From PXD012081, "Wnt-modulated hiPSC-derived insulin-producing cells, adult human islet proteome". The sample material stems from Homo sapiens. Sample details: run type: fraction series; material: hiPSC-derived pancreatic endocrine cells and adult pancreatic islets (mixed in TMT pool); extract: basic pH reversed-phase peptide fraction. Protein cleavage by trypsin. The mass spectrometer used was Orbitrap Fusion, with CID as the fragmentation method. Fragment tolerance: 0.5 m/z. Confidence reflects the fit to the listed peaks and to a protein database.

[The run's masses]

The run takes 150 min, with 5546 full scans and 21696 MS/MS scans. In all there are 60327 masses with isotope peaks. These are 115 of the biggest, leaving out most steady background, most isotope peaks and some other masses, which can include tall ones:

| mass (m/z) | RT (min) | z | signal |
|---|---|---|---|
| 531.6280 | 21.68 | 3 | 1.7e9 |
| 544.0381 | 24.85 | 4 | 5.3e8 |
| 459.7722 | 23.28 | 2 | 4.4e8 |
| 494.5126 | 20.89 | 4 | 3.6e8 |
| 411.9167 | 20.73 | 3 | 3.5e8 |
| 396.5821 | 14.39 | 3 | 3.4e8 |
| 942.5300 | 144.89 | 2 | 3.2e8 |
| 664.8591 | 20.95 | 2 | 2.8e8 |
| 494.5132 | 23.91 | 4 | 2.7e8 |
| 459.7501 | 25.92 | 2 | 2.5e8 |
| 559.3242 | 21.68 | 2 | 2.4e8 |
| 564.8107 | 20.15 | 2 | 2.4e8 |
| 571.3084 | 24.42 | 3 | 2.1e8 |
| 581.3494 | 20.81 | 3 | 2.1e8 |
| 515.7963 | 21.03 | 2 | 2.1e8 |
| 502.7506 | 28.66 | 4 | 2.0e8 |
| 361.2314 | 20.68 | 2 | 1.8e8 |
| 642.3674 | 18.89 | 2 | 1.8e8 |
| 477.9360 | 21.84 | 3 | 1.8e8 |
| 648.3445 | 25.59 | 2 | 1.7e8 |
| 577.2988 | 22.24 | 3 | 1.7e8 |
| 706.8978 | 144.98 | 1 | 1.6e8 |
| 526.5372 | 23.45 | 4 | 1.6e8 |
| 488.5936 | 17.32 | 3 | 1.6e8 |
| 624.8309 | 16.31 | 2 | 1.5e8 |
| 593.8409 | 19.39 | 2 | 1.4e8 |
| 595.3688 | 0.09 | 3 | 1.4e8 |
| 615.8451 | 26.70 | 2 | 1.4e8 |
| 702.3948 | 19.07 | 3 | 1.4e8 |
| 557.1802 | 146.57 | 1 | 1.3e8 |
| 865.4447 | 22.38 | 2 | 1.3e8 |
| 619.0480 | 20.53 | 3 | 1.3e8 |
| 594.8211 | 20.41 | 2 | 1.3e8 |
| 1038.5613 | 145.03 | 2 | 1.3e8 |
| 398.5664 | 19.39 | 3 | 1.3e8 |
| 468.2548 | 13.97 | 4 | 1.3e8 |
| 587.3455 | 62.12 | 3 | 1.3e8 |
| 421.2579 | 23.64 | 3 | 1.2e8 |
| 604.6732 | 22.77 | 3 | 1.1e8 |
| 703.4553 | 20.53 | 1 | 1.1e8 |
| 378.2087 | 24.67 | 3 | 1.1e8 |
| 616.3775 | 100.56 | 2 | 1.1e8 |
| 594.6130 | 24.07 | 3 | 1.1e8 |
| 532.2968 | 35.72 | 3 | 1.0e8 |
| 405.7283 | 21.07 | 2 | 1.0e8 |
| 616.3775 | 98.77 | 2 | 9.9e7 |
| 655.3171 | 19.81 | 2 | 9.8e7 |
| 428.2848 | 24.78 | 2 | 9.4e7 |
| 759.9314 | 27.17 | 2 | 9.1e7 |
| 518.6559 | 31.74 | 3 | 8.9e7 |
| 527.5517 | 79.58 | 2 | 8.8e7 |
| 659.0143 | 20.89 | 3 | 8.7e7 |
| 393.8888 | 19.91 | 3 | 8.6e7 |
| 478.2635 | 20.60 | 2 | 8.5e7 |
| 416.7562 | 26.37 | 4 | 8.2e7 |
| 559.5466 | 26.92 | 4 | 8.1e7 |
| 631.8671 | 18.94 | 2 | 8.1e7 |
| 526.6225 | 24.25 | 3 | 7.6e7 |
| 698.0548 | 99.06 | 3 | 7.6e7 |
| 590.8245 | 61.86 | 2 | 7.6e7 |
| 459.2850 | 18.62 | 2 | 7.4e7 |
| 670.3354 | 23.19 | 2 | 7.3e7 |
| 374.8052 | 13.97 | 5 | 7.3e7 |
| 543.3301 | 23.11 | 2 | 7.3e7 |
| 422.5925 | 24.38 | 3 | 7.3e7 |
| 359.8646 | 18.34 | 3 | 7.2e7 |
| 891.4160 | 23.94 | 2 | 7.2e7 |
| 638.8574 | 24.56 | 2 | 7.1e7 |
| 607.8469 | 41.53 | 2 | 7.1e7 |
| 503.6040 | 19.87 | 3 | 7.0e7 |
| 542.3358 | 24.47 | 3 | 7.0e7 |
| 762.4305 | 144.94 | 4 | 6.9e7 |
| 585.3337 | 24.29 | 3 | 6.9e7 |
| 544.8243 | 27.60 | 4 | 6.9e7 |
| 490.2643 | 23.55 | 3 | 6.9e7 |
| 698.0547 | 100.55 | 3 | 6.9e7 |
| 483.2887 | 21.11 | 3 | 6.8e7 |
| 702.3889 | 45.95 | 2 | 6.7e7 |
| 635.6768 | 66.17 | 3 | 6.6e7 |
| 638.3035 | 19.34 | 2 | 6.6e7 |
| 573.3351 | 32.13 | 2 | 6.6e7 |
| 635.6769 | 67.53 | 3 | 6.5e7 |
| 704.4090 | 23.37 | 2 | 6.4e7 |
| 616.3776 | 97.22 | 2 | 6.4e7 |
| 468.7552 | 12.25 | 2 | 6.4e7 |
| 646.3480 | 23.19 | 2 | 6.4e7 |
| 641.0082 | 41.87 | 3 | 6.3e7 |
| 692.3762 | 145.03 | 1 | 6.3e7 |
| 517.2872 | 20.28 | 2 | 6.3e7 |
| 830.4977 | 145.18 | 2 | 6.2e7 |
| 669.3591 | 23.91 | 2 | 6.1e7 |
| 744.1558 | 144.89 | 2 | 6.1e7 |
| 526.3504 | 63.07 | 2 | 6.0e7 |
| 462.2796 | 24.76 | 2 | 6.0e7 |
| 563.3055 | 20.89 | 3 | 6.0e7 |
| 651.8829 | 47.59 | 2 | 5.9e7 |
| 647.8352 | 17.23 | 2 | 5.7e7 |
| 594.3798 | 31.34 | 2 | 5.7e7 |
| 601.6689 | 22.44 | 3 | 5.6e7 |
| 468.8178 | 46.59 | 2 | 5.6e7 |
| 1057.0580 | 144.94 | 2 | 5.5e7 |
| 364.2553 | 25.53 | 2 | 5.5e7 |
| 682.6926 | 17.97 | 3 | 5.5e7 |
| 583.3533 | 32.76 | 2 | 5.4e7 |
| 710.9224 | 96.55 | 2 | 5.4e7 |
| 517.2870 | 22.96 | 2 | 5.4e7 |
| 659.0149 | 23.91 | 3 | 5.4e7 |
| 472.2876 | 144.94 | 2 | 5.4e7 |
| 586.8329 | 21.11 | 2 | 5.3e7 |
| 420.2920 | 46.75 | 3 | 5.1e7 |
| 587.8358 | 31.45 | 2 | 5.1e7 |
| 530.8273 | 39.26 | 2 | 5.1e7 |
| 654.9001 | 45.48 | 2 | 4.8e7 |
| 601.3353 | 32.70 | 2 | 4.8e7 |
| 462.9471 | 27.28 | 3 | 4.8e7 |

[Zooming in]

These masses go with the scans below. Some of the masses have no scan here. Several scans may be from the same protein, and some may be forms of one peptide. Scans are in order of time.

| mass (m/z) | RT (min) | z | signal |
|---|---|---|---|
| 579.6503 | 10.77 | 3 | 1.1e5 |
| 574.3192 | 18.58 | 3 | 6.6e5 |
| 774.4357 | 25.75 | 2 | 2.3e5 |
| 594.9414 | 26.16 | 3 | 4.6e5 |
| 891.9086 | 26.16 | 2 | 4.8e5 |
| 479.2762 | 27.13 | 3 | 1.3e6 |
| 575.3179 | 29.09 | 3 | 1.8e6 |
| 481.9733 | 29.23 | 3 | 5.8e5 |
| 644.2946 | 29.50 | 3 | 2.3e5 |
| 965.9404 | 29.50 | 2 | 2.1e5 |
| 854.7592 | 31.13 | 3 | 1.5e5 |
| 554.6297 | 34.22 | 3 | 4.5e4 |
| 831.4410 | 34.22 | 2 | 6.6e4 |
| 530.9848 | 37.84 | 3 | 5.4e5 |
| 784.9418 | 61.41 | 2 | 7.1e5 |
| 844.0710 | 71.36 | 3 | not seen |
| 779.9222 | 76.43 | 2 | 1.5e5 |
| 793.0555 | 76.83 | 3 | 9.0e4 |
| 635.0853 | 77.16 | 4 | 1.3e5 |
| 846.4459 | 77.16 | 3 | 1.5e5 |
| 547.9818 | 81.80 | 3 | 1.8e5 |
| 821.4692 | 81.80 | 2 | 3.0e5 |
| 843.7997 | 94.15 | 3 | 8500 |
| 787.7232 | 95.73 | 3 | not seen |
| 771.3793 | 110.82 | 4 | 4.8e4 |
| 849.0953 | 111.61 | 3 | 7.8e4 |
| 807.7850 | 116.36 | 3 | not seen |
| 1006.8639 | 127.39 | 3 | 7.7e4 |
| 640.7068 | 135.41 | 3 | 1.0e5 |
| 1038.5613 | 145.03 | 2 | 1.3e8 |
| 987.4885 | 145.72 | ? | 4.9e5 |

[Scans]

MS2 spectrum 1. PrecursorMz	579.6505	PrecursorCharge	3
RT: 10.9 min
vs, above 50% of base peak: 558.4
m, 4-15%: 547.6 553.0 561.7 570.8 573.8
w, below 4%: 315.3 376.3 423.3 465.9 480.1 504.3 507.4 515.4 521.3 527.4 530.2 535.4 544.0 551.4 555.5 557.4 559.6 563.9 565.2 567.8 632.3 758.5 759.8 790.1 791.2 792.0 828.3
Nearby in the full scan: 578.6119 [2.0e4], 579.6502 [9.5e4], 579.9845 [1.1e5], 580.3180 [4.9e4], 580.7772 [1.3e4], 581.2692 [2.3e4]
Proposed peptide: [TMT6plex]-QRDSEIM[Oxidation]QQK[TMT6plex]
Confidence: strong
Other contenders: nothing close
Protein: Small EDRK-rich factor 2 (SERF2, P84101)
Ion assignments: 315.3 is b3 2+, 376.3 is y1, 504.3 is y2, 553.0 is b7 2+, 573.8 is precursor-H2O 3+

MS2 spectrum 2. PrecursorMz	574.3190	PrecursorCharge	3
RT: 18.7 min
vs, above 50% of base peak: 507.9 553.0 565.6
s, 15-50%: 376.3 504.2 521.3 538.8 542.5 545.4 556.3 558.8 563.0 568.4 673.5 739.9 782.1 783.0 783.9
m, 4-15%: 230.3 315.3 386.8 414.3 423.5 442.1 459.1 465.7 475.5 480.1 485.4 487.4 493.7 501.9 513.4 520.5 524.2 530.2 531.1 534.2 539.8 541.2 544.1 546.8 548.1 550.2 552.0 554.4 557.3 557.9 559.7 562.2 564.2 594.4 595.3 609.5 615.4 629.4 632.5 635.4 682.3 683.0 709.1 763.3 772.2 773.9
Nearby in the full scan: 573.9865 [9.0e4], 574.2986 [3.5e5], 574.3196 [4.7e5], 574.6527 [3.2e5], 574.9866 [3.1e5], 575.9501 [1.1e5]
Against scan 1, this peptide measures about 15.99 Da lighter. The peaks in common include scan 1's b3 2+, y1 and y2. Moved by the same mass, divided by the ion's charge: scan 1's b7 2+ to 545.4.
Proposed peptide: [TMT6plex]-QRDSEIMQQK[TMT6plex]
Confidence: very strong
Other contenders: nothing close
Protein: Small EDRK-rich factor 2 (SERF2, P84101)
Ion assignments: 315.3 is b3 2+, 376.3 is y1, 423.5 is b5 2+, 480.1 is b6 2+, 504.2 is y2, 545.4 is b7 2+, 546.8 is y7 2+, 568.4 is precursor-H2O 3+, 609.5 is b8 2+, 629.4 is b3, 632.5 is y3, 673.5 is b9 2+ or y9-H2O 2+, 763.3 is y4

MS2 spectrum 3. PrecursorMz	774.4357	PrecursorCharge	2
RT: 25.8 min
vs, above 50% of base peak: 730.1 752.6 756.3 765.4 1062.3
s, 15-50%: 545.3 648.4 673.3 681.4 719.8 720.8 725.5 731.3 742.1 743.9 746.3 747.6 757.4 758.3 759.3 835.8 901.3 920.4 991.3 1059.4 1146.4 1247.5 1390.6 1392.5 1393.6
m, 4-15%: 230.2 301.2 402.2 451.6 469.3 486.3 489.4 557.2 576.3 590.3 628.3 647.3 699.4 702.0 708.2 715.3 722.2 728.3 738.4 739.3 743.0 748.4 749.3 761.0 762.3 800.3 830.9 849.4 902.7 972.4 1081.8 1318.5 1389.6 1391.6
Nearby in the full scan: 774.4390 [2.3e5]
Proposed peptide: [TMT6plex]-ATSSATTAAAPTLR
Confidence: very strong
Other contenders: nothing close
Protein: Uncharacterized protein C19orf47 (C19orf47, Q8N9M1)
Ion assignments: 557.2 is y5, 628.3 is y6, 647.3 is b5, 699.4 is y7, 730.1 is b6-H2O, 765.4 is precursor-H2O 2+, 800.3 is y8, 849.4 is b7, 901.3 is y9, 920.4 is b8, 972.4 is y10, 991.3 is b9, 1059.4 is y11, 1062.3 is b10, 1146.4 is y12, 1247.5 is y13

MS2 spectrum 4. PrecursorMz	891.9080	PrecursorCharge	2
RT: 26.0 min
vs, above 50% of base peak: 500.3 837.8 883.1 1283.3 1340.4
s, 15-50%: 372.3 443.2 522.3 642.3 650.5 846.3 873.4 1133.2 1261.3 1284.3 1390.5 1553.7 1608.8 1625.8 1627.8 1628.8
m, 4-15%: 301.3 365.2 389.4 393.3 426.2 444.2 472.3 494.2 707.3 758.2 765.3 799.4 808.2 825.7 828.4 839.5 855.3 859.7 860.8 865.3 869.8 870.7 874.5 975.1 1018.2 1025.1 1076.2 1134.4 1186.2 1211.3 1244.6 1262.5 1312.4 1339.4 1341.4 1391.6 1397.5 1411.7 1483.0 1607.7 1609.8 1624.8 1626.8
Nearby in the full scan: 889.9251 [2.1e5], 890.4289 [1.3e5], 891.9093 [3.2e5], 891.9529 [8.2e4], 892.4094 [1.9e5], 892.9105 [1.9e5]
Proposed peptide: [TMT6plex]-YEQGTGC[Carbamidomethyl]WQ[Deamidated]GPNR
Confidence: strong
Other contenders: [TMT6plex]-YEQGTGC[Carbamidomethyl]WQGPN[Deamidated]R - very weak
The site of the modification is ambiguous.
Protein: Glucosidase 2 subunit beta (PRKCSH, P14314)
Ion assignments under the best match: 365.2 is a1, 393.3 is b1, 426.2 is y4-NH3, 443.2 is y4, 444.2 is y4 M+1, 494.2 is a2, 522.3 is b2, 650.5 is b3, 707.3 is b4, 758.2 is y6, 808.2 is b5, 865.3 is b6, 883.1 is precursor-H2O 2+, 975.1 is y8, 1133.2 is y10, 1134.4 is y10 M+1, 1211.3 is b8, 1261.3 is y11, 1262.5 is y11 M+1, 1312.4 is a9, 1340.4 is b9, 1341.4 is b9 M+1, 1390.5 is y12, 1391.6 is y12 M+1, 1397.5 is b10, 1608.8 is b12, 1609.8 is b12 M+1

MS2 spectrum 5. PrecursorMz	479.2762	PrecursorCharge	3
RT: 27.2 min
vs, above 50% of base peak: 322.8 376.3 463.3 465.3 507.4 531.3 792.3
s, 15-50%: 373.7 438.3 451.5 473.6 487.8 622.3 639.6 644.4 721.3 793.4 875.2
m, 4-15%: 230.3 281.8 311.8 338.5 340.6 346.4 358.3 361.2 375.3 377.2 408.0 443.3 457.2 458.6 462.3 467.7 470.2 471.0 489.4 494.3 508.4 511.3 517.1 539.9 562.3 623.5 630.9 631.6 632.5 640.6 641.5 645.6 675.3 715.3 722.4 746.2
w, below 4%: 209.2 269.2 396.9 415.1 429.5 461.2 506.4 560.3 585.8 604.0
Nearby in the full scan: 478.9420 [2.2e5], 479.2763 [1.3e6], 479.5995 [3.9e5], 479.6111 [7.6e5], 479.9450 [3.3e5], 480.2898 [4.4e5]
Proposed peptide: [TMT6plex]-TYQVAHMK[TMT6plex]
Confidence: very strong
Other contenders: nothing close
Protein: Multidrug resistance-associated protein 1 (ABCC1, P33527)
Ion assignments: 311.8 is b3 2+, 322.8 is y3 2+, 358.3 is y4 2+ or y1-H2O, 361.2 is b4 2+, 376.3 is y1, 377.2 is y1 M+1, 396.9 is b5 2+, 408.0 is y5 2+, 465.3 is b6 2+, 473.6 is precursor-H2O 3+, 494.3 is b2, 507.4 is y2, 508.4 is y2 M+1, 622.3 is b3, 623.5 is b3 M+1, 644.4 is y3, 715.3 is y4, 721.3 is b4, 722.4 is b4 M+1, 792.3 is b5, 793.4 is b5 M+1

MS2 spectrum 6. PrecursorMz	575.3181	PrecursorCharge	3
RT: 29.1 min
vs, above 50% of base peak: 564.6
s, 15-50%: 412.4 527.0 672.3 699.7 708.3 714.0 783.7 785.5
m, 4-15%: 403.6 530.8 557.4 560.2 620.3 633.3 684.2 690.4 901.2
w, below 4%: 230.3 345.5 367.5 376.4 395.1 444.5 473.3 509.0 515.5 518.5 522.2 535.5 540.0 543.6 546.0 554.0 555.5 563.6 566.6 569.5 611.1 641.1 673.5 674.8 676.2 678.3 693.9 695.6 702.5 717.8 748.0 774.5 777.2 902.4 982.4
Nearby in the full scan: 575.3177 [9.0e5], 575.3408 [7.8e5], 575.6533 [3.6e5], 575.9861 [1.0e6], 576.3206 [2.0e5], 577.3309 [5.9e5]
Proposed peptide: [TMT6plex]-DVIDGGDQYRK[TMT6plex]
Confidence: very strong
Other contenders: nothing close
Protein: Mitochondrial ribonuclease P catalytic subunit (PRORP, O15091)
Ion assignments: 376.4 is y1, 412.4 is y4 2+, 444.5 is b2, 527.0 is y7 2+, 557.4 is b3, 641.1 is y9 2+, 672.3 is b4, 673.5 is b4 M+1, 690.4 is y10 2+

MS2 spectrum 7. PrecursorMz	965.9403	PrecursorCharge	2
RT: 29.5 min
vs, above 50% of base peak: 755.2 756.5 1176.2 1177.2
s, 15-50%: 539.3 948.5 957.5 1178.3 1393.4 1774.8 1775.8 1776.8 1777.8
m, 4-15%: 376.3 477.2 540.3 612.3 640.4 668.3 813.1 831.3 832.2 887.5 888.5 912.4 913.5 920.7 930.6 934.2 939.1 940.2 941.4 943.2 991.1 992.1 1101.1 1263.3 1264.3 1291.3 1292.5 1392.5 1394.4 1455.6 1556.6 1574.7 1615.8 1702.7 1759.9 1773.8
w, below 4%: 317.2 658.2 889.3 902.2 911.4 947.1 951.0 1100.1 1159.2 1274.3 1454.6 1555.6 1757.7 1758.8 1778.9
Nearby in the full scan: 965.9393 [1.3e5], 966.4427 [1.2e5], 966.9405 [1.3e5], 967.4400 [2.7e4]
Proposed peptide: [TMT6plex]-SC[Carbamidomethyl]YDGQC[Carbamidomethyl]YEYK[TMT6plex]
Confidence: very strong
Other contenders: nothing close
Protein: Thrombospondin type-1 domain-containing protein 7A (THSD7A, Q9UPZ6)
Ion assignments: 317.2 is b1, 376.3 is y1, 477.2 is b2, 539.3 is y2, 540.3 is y2 M+1, 612.3 is a3, 640.4 is b3, 668.3 is y3, 755.2 is b4, 831.3 is y4, 832.2 is y4 M+1, 912.4 is a6, 940.2 is b6, 1176.2 is y7, 1263.3 is b8, 1274.3 is y8-NH3, 1291.3 is y8, 1392.5 is b9, 1454.6 is y9, 1555.6 is b10

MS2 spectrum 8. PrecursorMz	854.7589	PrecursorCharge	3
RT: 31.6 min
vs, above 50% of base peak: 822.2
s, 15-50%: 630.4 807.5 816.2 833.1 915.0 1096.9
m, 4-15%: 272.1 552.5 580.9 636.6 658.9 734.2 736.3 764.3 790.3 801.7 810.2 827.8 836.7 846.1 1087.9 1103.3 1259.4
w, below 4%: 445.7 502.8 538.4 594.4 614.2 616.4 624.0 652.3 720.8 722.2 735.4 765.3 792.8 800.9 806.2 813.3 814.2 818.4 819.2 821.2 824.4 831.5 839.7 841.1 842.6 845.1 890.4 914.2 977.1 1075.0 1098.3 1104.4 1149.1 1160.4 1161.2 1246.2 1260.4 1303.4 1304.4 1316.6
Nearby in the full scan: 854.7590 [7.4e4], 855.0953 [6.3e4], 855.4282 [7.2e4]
Proposed peptide: [TMT6plex]-K[TMT6plex]SSEGGVGVGPGGGDEPPTS[Phospho]PR
Confidence: strong
Other contenders: nothing close
Protein: Insulin receptor substrate 2 (IRS2, Q9Y4H2)
Ion assignments: 272.1 is y2, 502.8 is b6 2+, 580.9 is b8 2+, 630.4 is b9 2+, 652.3 is y13 2+, 658.9 is b10 2+, 734.2 is y6, 735.4 is y6 M+1, 764.3 is b13 2+, 792.8 is b14 2+, 822.2 is precursor-H3PO4 3+, 827.8 is y18-H2O 2+, 836.7 is y18 2+, 890.4 is b4, 915.0 is b16 2+, 1096.9 is b20-H3PO4 2+, 1259.4 is b9, 1260.4 is b9 M+1, 1303.4 is y13, 1316.6 is b10

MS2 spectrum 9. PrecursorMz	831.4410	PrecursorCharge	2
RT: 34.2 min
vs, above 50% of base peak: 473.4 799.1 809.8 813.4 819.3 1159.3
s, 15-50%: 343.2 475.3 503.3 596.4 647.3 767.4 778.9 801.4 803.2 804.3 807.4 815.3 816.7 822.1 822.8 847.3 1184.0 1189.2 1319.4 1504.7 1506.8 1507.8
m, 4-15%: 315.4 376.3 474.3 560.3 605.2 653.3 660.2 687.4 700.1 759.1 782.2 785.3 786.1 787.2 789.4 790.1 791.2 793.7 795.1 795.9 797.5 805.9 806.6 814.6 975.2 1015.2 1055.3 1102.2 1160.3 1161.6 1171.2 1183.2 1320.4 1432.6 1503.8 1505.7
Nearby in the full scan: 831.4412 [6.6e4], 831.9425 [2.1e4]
Proposed peptide: [TMT6plex]-LC[Carbamidomethyl]PSC[Carbamidomethyl]PASSPK[TMT6plex]
Confidence: very strong
Other contenders: nothing close
Protein: Insulin receptor substrate 2 (IRS2, Q9Y4H2)
Ion assignments: 315.4 is a1, 343.2 is b1, 376.3 is y1, 473.4 is y2, 474.3 is y2 M+1, 475.3 is a2, 503.3 is b2, 560.3 is y3, 647.3 is y4, 660.2 is y10 2+, 687.4 is b4, 700.1 is y5-H2O, 815.3 is y6, 847.3 is b5, 975.2 is y7, 1015.2 is b7, 1102.2 is b8, 1159.3 is y9, 1160.3 is y9 M+1, 1189.2 is b9, 1319.4 is y10, 1320.4 is y10 M+1

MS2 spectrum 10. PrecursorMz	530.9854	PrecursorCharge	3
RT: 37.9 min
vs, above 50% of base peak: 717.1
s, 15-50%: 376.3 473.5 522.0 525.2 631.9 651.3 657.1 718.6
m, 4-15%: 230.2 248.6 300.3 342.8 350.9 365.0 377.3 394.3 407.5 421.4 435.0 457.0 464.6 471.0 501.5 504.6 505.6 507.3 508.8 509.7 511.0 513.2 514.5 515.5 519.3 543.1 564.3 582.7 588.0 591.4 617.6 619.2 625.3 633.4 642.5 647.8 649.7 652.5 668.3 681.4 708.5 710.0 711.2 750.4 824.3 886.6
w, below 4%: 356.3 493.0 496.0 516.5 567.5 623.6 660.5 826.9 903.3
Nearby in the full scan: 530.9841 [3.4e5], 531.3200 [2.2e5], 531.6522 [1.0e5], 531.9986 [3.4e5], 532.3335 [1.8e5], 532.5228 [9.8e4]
Proposed peptide: [TMT6plex]-VNREIVSGMK[TMT6plex]
Confidence: very strong
Other contenders: nothing close
Protein: Rho GDP-dissociation inhibitor 1 (ARHGDIA, P52565)
Ion assignments: 365.0 is b4 2+, 376.3 is y1, 377.3 is y1 M+1, 421.4 is b5 2+, 471.0 is b6 2+, 507.3 is y2, 514.5 is b7 2+, 525.2 is precursor-H2O 3+, 564.3 is y3, 631.9 is y9 2+, 633.4 is y4-H2O, 651.3 is y4, 750.4 is y5

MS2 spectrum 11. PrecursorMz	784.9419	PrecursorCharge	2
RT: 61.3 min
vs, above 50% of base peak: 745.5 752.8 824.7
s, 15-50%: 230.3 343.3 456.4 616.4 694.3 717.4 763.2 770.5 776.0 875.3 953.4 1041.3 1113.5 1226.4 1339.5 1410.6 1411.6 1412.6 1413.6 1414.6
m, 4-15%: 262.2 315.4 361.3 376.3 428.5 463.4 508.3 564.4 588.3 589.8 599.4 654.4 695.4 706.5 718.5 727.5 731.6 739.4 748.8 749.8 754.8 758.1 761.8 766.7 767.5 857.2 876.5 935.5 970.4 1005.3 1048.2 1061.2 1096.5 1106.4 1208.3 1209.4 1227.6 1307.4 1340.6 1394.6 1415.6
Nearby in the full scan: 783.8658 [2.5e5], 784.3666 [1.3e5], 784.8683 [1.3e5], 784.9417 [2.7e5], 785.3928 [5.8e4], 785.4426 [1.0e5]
Proposed peptide: [TMT6plex]-LIC[Carbamidomethyl]EPYTSK[TMT6plex]
Confidence: very strong
Other contenders: nothing close
Protein: Prominin-1 (PROM1, O43490)
Ion assignments: 315.4 is a1, 343.3 is b1, 376.3 is y1, 428.5 is a2, 456.4 is b2, 463.4 is y2, 564.4 is y3, 588.3 is a3, 599.4 is b3-NH3, 616.4 is b3, 745.5 is b4, 776.0 is precursor-H2O 2+, 824.7 is y5, 935.5 is y6-H2O, 953.4 is y6, 1096.5 is y7-NH3, 1113.5 is y7, 1226.4 is y8

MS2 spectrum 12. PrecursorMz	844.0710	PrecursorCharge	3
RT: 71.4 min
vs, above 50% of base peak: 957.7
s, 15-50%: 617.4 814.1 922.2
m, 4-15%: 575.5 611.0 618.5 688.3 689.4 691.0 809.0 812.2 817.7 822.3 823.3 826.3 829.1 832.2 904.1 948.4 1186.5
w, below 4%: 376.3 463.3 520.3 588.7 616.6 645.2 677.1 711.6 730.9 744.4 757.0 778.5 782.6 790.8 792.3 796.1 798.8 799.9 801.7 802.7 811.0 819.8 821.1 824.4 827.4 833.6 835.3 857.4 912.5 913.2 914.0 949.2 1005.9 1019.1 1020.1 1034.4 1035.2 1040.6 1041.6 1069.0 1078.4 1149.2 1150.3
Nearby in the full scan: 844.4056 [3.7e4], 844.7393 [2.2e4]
Proposed peptide: [TMT6plex]-YVHYEIDAC[Carbamidomethyl]MDSEAPGSK[TMT6plex]
Confidence: very strong
Other contenders: nothing close
Protein: N(6)-adenosine-methyltransferase catalytic subunit METTL3 (METTL3, Q86U44)
Ion assignments: 376.3 is y1, 463.3 is y2, 617.4 is y4, 618.5 is y4 M+1, 688.3 is y5, 689.4 is y5 M+1, 691.0 is b9 2+, 792.3 is b4, 814.1 is b11 2+, 817.7 is y6, 857.4 is b12 2+, 922.2 is b13 2+, 957.7 is b14 2+

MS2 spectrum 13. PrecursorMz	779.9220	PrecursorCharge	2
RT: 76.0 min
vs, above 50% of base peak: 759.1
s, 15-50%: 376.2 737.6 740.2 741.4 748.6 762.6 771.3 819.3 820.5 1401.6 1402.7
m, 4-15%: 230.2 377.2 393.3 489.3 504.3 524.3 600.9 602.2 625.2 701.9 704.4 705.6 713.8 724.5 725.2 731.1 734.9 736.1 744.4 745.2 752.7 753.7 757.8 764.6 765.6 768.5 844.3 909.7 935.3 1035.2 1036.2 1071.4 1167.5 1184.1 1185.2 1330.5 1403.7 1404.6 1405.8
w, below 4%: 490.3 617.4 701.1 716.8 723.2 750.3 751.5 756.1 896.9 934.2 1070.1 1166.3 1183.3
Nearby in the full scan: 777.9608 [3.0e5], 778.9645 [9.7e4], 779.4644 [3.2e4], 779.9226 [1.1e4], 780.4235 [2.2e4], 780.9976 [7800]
Proposed peptide: [TMT6plex]-YMTDGC[Carbamidomethyl]LLK[TMT6plex]
Confidence: very strong
Other contenders: nothing close
Protein: Probable ATP-dependent RNA helicase DHX40 (DHX40, Q8IX18)
Ion assignments: 376.2 is y1, 377.2 is y1 M+1, 393.3 is b1, 489.3 is y2, 524.3 is b2, 602.2 is y3, 625.2 is b3, 740.2 is b4, 744.4 is y4-H2O, 762.6 is y4, 819.3 is y5

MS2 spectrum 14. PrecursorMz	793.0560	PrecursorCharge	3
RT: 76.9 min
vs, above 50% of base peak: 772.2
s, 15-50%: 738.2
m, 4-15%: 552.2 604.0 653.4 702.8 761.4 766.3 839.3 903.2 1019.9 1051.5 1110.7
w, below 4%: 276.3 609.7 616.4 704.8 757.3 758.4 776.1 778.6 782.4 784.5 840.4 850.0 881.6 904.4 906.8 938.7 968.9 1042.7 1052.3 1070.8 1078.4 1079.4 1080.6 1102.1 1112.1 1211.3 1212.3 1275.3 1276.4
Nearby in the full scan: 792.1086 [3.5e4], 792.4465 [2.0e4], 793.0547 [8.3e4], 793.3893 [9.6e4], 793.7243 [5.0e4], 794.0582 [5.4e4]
Proposed peptide: [TMT6plex]-FM[Oxidation]YTDWADK[TMT6plex]ENPETR
Confidence: strong
Other contenders: nothing close
Protein: Neuroligin-4, X-linked (NLGN4X, Q8N0W4) (or a close relative)
Ion assignments: 276.3 is y2, 552.2 is y7 2+, 616.4 is y5, 738.2 is y10 2+, 881.6 is b10 2+, 938.7 is b11 2+, 1051.5 is b13 2+, 1102.1 is b14 2+

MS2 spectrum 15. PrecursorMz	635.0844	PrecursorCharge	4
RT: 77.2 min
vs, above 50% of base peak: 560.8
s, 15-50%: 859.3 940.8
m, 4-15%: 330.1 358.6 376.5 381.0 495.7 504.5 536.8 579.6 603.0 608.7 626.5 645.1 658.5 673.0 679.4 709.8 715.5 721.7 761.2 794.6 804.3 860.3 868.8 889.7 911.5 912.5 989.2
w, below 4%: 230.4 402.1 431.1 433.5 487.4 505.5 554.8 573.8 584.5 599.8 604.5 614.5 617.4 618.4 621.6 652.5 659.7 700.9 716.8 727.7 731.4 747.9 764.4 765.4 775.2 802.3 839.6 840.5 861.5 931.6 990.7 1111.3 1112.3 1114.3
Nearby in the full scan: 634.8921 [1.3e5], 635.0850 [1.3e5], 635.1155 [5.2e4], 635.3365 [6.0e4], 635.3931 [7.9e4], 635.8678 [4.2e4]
Proposed peptide: [TMT6plex]-MQEIEEMEK[TMT6plex]ESGPGQK[TMT6plex]
Confidence: very strong
Other contenders: nothing close
Protein: SRSF protein kinase 1 (SRPK1, Q96SB4)
Ion assignments: 330.1 is y4 2+, 376.5 is y1, 504.5 is y2, 560.8 is b7 2+, 618.4 is b3, 645.1 is y8 2+, 658.5 is y4, 715.5 is y5, 731.4 is b4, 839.6 is y11 2+, 859.3 is b10-H2O 2+, 940.8 is b12 2+

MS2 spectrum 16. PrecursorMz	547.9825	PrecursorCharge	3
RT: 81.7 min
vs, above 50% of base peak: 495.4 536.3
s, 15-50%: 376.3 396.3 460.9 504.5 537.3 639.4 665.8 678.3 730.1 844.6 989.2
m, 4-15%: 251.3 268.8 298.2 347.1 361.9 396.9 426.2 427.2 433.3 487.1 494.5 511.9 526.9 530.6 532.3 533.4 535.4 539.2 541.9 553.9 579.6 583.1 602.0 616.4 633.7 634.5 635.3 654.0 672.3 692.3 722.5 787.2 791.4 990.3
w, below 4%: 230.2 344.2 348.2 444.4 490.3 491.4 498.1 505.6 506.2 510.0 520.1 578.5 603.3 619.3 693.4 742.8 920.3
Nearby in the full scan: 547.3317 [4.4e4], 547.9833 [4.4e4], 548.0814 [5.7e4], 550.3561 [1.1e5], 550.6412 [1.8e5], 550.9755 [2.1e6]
Proposed peptide: [TMT6plex]-SYVLVESVC[Carbamidomethyl]K[TMT6plex]
Confidence: very strong
Other contenders: nothing close
Protein: Midasin (MDN1, Q9NU22)
Ion assignments: 376.3 is y1, 396.3 is b5 2+, 426.2 is y5 2+, 460.9 is b6 2+, 495.4 is b7-H2O 2+, 504.5 is b7 2+, 532.3 is y7 2+, 536.3 is y2, 537.3 is y2 M+1, 553.9 is b8 2+, 633.7 is b9 2+, 692.3 is b4, 693.4 is b4 M+1, 722.5 is y4, 791.4 is b5

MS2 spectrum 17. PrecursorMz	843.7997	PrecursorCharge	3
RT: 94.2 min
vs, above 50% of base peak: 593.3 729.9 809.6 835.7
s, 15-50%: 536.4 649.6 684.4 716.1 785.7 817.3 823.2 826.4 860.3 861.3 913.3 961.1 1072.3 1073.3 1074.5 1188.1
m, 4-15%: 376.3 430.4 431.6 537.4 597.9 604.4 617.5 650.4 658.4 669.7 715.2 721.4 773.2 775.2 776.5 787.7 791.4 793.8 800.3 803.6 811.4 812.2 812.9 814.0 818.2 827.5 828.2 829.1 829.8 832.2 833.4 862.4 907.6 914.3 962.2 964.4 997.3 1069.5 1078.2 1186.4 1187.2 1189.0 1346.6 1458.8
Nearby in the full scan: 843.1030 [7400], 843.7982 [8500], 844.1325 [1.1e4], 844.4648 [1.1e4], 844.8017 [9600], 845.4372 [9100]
Proposed peptide: [TMT6plex]-K[TMT6plex]GQSPLDLC[Carbamidomethyl]PDPNLC[Carbamidomethyl]K[TMT6plex]
Confidence: strong
Other contenders: nothing close
Protein: E3 ubiquitin-protein ligase MIB1 (MIB1, Q86YT6)
Ion assignments: 376.3 is y1, 430.4 is b4 2+, 536.4 is y2, 593.3 is b7 2+, 649.6 is b8 2+ or y3, 729.9 is b9 2+, 787.7 is y11 2+, 826.4 is b11-H2O 2+, 835.7 is b11 2+ or y12 2+, 860.3 is y5, 1069.5 is b6, 1072.3 is y7

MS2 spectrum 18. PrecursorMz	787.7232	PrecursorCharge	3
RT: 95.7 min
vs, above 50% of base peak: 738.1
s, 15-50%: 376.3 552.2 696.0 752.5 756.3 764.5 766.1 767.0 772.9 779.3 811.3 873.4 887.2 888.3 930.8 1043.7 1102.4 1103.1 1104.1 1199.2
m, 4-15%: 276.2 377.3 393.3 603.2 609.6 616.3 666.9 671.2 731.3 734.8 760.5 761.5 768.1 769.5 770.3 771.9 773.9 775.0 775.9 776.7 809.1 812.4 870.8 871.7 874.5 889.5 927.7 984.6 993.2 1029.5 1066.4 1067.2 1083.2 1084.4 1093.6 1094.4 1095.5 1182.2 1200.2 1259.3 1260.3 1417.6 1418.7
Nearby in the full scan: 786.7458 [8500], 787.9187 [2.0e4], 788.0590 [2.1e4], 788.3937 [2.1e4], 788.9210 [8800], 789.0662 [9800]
Relative to scan 14, the neutral mass is about 16.00 Da lighter. Shared peaks include scan 14's y2, y5, y7 2+ and y10 2+. Moved by the same mass, divided by the ion's charge: scan 14's b10 2+ to 873.4, b11 2+ to 930.8, b13 2+ to 1043.7, b14 2+ to 1094.4.
Proposed peptide: [TMT6plex]-FMYTDWADK[TMT6plex]ENPETR
Confidence: very strong
Other contenders: nothing close
Protein: Neuroligin-4, X-linked (NLGN4X, Q8N0W4) (or a close relative)
Ion assignments: 276.2 is y2, 552.2 is y7 2+, 609.6 is y8 2+, 616.3 is y5, 671.2 is b3, 738.1 is y10 2+, 809.1 is b9 2+, 873.4 is b10 2+, 887.2 is b5, 888.3 is b5 M+1, 927.7 is y13 2+, 930.8 is b11 2+, 993.2 is y14 2+, 1043.7 is b13 2+, 1094.4 is b14 2+, 1102.4 is y7, 1259.3 is b8, 1260.3 is b8 M+1

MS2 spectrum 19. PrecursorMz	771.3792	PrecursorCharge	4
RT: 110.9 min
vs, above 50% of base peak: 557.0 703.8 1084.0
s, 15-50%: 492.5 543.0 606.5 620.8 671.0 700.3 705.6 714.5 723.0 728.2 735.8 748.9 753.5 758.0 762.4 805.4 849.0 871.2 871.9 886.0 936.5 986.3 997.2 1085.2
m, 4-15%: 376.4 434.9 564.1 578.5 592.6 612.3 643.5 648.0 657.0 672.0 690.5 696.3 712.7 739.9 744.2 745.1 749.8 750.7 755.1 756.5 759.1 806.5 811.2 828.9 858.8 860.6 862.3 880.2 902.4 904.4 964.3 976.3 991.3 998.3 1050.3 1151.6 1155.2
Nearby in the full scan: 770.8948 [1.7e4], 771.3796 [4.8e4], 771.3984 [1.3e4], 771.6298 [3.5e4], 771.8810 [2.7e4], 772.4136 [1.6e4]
Proposed peptide: [TMT6plex]-LLSTHSDEVTDSINWASGEDDHVVAR
Confidence: very strong
Other contenders: nothing close
Protein: Peroxisomal membrane protein PEX13 (PEX13, Q92968)
Ion assignments: 434.9 is b6 2+, 492.5 is b7 2+, 557.0 is b8 2+, 606.5 is b9 2+, 657.0 is b10 2+, 696.3 is y6, 714.5 is b11 2+, 728.2 is y13 2+, 758.0 is b12 2+, 811.2 is y7, 871.9 is b14 2+, 886.0 is y16 2+, 936.5 is y17 2+, 986.3 is y18 2+, 1151.6 is y21 2+

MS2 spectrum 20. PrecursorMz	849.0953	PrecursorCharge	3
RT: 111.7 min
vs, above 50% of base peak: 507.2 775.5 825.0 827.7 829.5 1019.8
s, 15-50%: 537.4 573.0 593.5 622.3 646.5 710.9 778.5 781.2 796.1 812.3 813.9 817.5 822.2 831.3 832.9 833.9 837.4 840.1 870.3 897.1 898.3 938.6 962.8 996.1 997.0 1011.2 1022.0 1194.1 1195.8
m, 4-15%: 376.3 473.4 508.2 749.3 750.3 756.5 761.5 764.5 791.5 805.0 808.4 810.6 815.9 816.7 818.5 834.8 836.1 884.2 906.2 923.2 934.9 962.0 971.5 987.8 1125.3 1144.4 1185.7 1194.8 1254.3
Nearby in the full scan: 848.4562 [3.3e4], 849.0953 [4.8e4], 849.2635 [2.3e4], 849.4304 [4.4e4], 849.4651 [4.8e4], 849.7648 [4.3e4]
Proposed peptide: [TMT6plex]-DK[TMT6plex]NEQAFEEVFQN[Deamidated]ANFR
Confidence: strong
Other contenders: nothing close
Protein: Replication protein A 70 kDa DNA-binding subunit (RPA1, P27694)
Ion assignments: 473.4 is b4 2+, 507.2 is y4, 508.2 is y4 M+1, 537.4 is b5 2+, 573.0 is b6 2+, 622.3 is y5, 646.5 is b7 2+, 710.9 is b8 2+, 750.3 is y6, 775.5 is b9 2+, 825.0 is b10 2+, 898.3 is b11 2+, 962.8 is b12 2+, 1011.2 is b13-H2O 2+, 1019.8 is b13 2+

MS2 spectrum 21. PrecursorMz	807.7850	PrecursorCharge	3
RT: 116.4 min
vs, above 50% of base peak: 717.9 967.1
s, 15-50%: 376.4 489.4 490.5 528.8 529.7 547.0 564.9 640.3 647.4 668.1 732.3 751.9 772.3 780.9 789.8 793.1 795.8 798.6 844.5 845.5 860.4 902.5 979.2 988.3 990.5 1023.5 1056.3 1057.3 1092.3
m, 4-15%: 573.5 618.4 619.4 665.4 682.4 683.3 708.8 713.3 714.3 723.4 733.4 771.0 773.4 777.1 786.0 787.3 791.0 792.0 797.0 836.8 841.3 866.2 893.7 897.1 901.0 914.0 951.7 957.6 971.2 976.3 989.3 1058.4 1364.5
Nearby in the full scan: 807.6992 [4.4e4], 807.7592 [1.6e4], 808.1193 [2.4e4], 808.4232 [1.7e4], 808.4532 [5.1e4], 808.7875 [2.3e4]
Proposed peptide: [TMT6plex]-SPPEPEIINQVQQNELK[TMT6plex]
Confidence: very strong
Other contenders: nothing close
Protein: Phosphatidylinositide phosphatase SAC2 (INPP5F, Q9Y2H2)
Ion assignments: 376.4 is y1, 489.4 is y2, 547.0 is b8 2+, 618.4 is y3, 640.3 is b4, 665.4 is y9 2+, 668.1 is b10 2+, 714.3 is y4-H2O, 732.3 is y4, 733.4 is y4 M+1, 772.3 is b12-H2O 2+, 845.5 is b13 2+, 860.4 is y5, 866.2 is b6, 902.5 is b14 2+, 967.1 is b15 2+, 988.3 is y6, 989.3 is y6 M+1, 1023.5 is b16 2+

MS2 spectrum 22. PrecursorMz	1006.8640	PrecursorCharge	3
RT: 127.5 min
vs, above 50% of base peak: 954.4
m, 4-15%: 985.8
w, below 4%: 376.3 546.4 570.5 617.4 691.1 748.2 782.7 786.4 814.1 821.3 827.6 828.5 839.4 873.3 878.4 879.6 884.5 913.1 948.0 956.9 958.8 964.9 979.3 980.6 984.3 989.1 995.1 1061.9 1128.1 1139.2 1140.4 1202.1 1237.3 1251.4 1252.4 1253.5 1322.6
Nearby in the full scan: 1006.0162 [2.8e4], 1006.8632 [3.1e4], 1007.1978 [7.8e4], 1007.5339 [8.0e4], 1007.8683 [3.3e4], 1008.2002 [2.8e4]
Proposed peptide: [TMT6plex]-EVQTVSEHIQNC[Carbamidomethyl]LGSQTGGFAGIK[TMT6plex]
Confidence: very strong
Other contenders: nothing close
Protein: Midasin (MDN1, Q9NU22)
Ion assignments: 570.5 is b8 2+, 878.4 is y7, 913.1 is b14 2+, 979.3 is y8, 1251.4 is y11

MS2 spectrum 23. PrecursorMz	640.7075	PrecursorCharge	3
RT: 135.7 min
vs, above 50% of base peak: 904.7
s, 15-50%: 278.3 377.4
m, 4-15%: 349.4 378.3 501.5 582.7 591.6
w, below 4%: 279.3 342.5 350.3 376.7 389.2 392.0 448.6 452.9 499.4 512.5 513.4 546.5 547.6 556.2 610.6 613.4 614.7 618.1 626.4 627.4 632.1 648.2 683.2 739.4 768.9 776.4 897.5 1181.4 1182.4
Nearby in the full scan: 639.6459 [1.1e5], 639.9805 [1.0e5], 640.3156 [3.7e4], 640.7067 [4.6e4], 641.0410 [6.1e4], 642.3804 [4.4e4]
Proposed peptide: [TMT6plex]-C[Carbamidomethyl]GVHVLQSALLQLPR
Confidence: strong
Other contenders: nothing close
Protein: Nucleolar protein 9 (NOP9, Q86U38)
Ion assignments: 342.5 is b4 2+, 392.0 is b5 2+, 448.6 is b6 2+, 512.5 is b7 2+, 591.6 is b9 2+, 626.4 is y5, 1181.4 is b9, 1182.4 is b9 M+1

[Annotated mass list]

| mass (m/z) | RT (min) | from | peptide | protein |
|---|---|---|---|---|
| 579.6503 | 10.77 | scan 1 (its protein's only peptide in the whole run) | [TMT6plex]-QRDSEIM[Oxidation]QQK[TMT6plex] | SERF2 (rests on one peptide) |
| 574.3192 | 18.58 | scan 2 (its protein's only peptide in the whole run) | [TMT6plex]-QRDSEIMQQK[TMT6plex] | SERF2 (rests on one peptide) |
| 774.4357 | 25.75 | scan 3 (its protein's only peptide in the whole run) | [TMT6plex]-ATSSATTAAAPTLR | C19orf47 (rests on one peptide) |
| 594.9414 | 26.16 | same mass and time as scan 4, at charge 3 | [TMT6plex]-YEQGTGC[Carbamidomethyl]WQ[Deamidated]GPNR (site uncertain) | PRKCSH |
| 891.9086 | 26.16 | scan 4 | [TMT6plex]-YEQGTGC[Carbamidomethyl]WQ[Deamidated]GPNR (site uncertain) | PRKCSH |
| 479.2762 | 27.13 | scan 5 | [TMT6plex]-TYQVAHMK[TMT6plex] | ABCC1 |
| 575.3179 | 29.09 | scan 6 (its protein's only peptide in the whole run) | [TMT6plex]-DVIDGGDQYRK[TMT6plex] | PRORP (rests on one peptide) |
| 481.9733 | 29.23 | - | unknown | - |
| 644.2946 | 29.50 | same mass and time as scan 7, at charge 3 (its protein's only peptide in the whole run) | [TMT6plex]-SC[Carbamidomethyl]YDGQC[Carbamidomethyl]YEYK[TMT6plex] | THSD7A (rests on one peptide) |
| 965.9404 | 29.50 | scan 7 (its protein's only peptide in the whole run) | [TMT6plex]-SC[Carbamidomethyl]YDGQC[Carbamidomethyl]YEYK[TMT6plex] | THSD7A (rests on one peptide) |
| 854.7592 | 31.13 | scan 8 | [TMT6plex]-K[TMT6plex]SSEGGVGVGPGGGDEPPTS[Phospho]PR | IRS2 |
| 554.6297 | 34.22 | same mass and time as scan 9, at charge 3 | [TMT6plex]-LC[Carbamidomethyl]PSC[Carbamidomethyl]PASSPK[TMT6plex] | IRS2 |
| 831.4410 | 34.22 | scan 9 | [TMT6plex]-LC[Carbamidomethyl]PSC[Carbamidomethyl]PASSPK[TMT6plex] | IRS2 |
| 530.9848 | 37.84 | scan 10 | [TMT6plex]-VNREIVSGMK[TMT6plex] | ARHGDIA |
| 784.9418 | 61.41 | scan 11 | [TMT6plex]-LIC[Carbamidomethyl]EPYTSK[TMT6plex] | PROM1 |
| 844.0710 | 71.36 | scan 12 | [TMT6plex]-YVHYEIDAC[Carbamidomethyl]MDSEAPGSK[TMT6plex] | METTL3 |
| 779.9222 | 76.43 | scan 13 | [TMT6plex]-YMTDGC[Carbamidomethyl]LLK[TMT6plex] | DHX40 |
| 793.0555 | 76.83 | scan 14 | [TMT6plex]-FM[Oxidation]YTDWADK[TMT6plex]ENPETR | NLGN4X (or a close relative) |
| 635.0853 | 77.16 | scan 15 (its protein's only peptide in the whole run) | [TMT6plex]-MQEIEEMEK[TMT6plex]ESGPGQK[TMT6plex] | SRPK1 (rests on one peptide) |
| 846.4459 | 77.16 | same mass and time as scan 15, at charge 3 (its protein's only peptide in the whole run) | [TMT6plex]-MQEIEEMEK[TMT6plex]ESGPGQK[TMT6plex] | SRPK1 (rests on one peptide) |
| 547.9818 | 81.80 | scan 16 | [TMT6plex]-SYVLVESVC[Carbamidomethyl]K[TMT6plex] | MDN1 |
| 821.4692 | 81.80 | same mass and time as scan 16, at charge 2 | [TMT6plex]-SYVLVESVC[Carbamidomethyl]K[TMT6plex] | MDN1 |
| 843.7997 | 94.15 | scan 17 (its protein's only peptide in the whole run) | [TMT6plex]-K[TMT6plex]GQSPLDLC[Carbamidomethyl]PDPNLC[Carbamidomethyl]K[TMT6plex] | MIB1 (rests on one peptide) |
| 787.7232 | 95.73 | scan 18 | [TMT6plex]-FMYTDWADK[TMT6plex]ENPETR | NLGN4X (or a close relative) |
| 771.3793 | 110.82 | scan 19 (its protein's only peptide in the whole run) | [TMT6plex]-LLSTHSDEVTDSINWASGEDDHVVAR | PEX13 (rests on one peptide) |
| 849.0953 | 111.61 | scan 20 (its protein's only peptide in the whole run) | [TMT6plex]-DK[TMT6plex]NEQAFEEVFQN[Deamidated]ANFR | RPA1 (rests on one peptide) |
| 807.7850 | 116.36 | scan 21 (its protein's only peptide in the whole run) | [TMT6plex]-SPPEPEIINQVQQNELK[TMT6plex] | INPP5F (rests on one peptide) |
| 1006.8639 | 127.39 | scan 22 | [TMT6plex]-EVQTVSEHIQNC[Carbamidomethyl]LGSQTGGFAGIK[TMT6plex] | MDN1 |
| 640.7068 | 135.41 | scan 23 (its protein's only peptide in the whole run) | [TMT6plex]-C[Carbamidomethyl]GVHVLQSALLQLPR | NOP9 (rests on one peptide) |
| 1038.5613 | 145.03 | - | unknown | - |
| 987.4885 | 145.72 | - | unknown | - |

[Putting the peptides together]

- Scans 8 and 9: 2 peptides of Insulin receptor substrate 2 (IRS2, Q9Y4H2). These scans cover residues 612-622 and 1184-1205 of its 1338 residues.
- Scans 16 and 22: 2 peptides of Midasin (MDN1, Q9NU22). These scans cover residues 301-310 and 2773-2796 of its 5596 residues.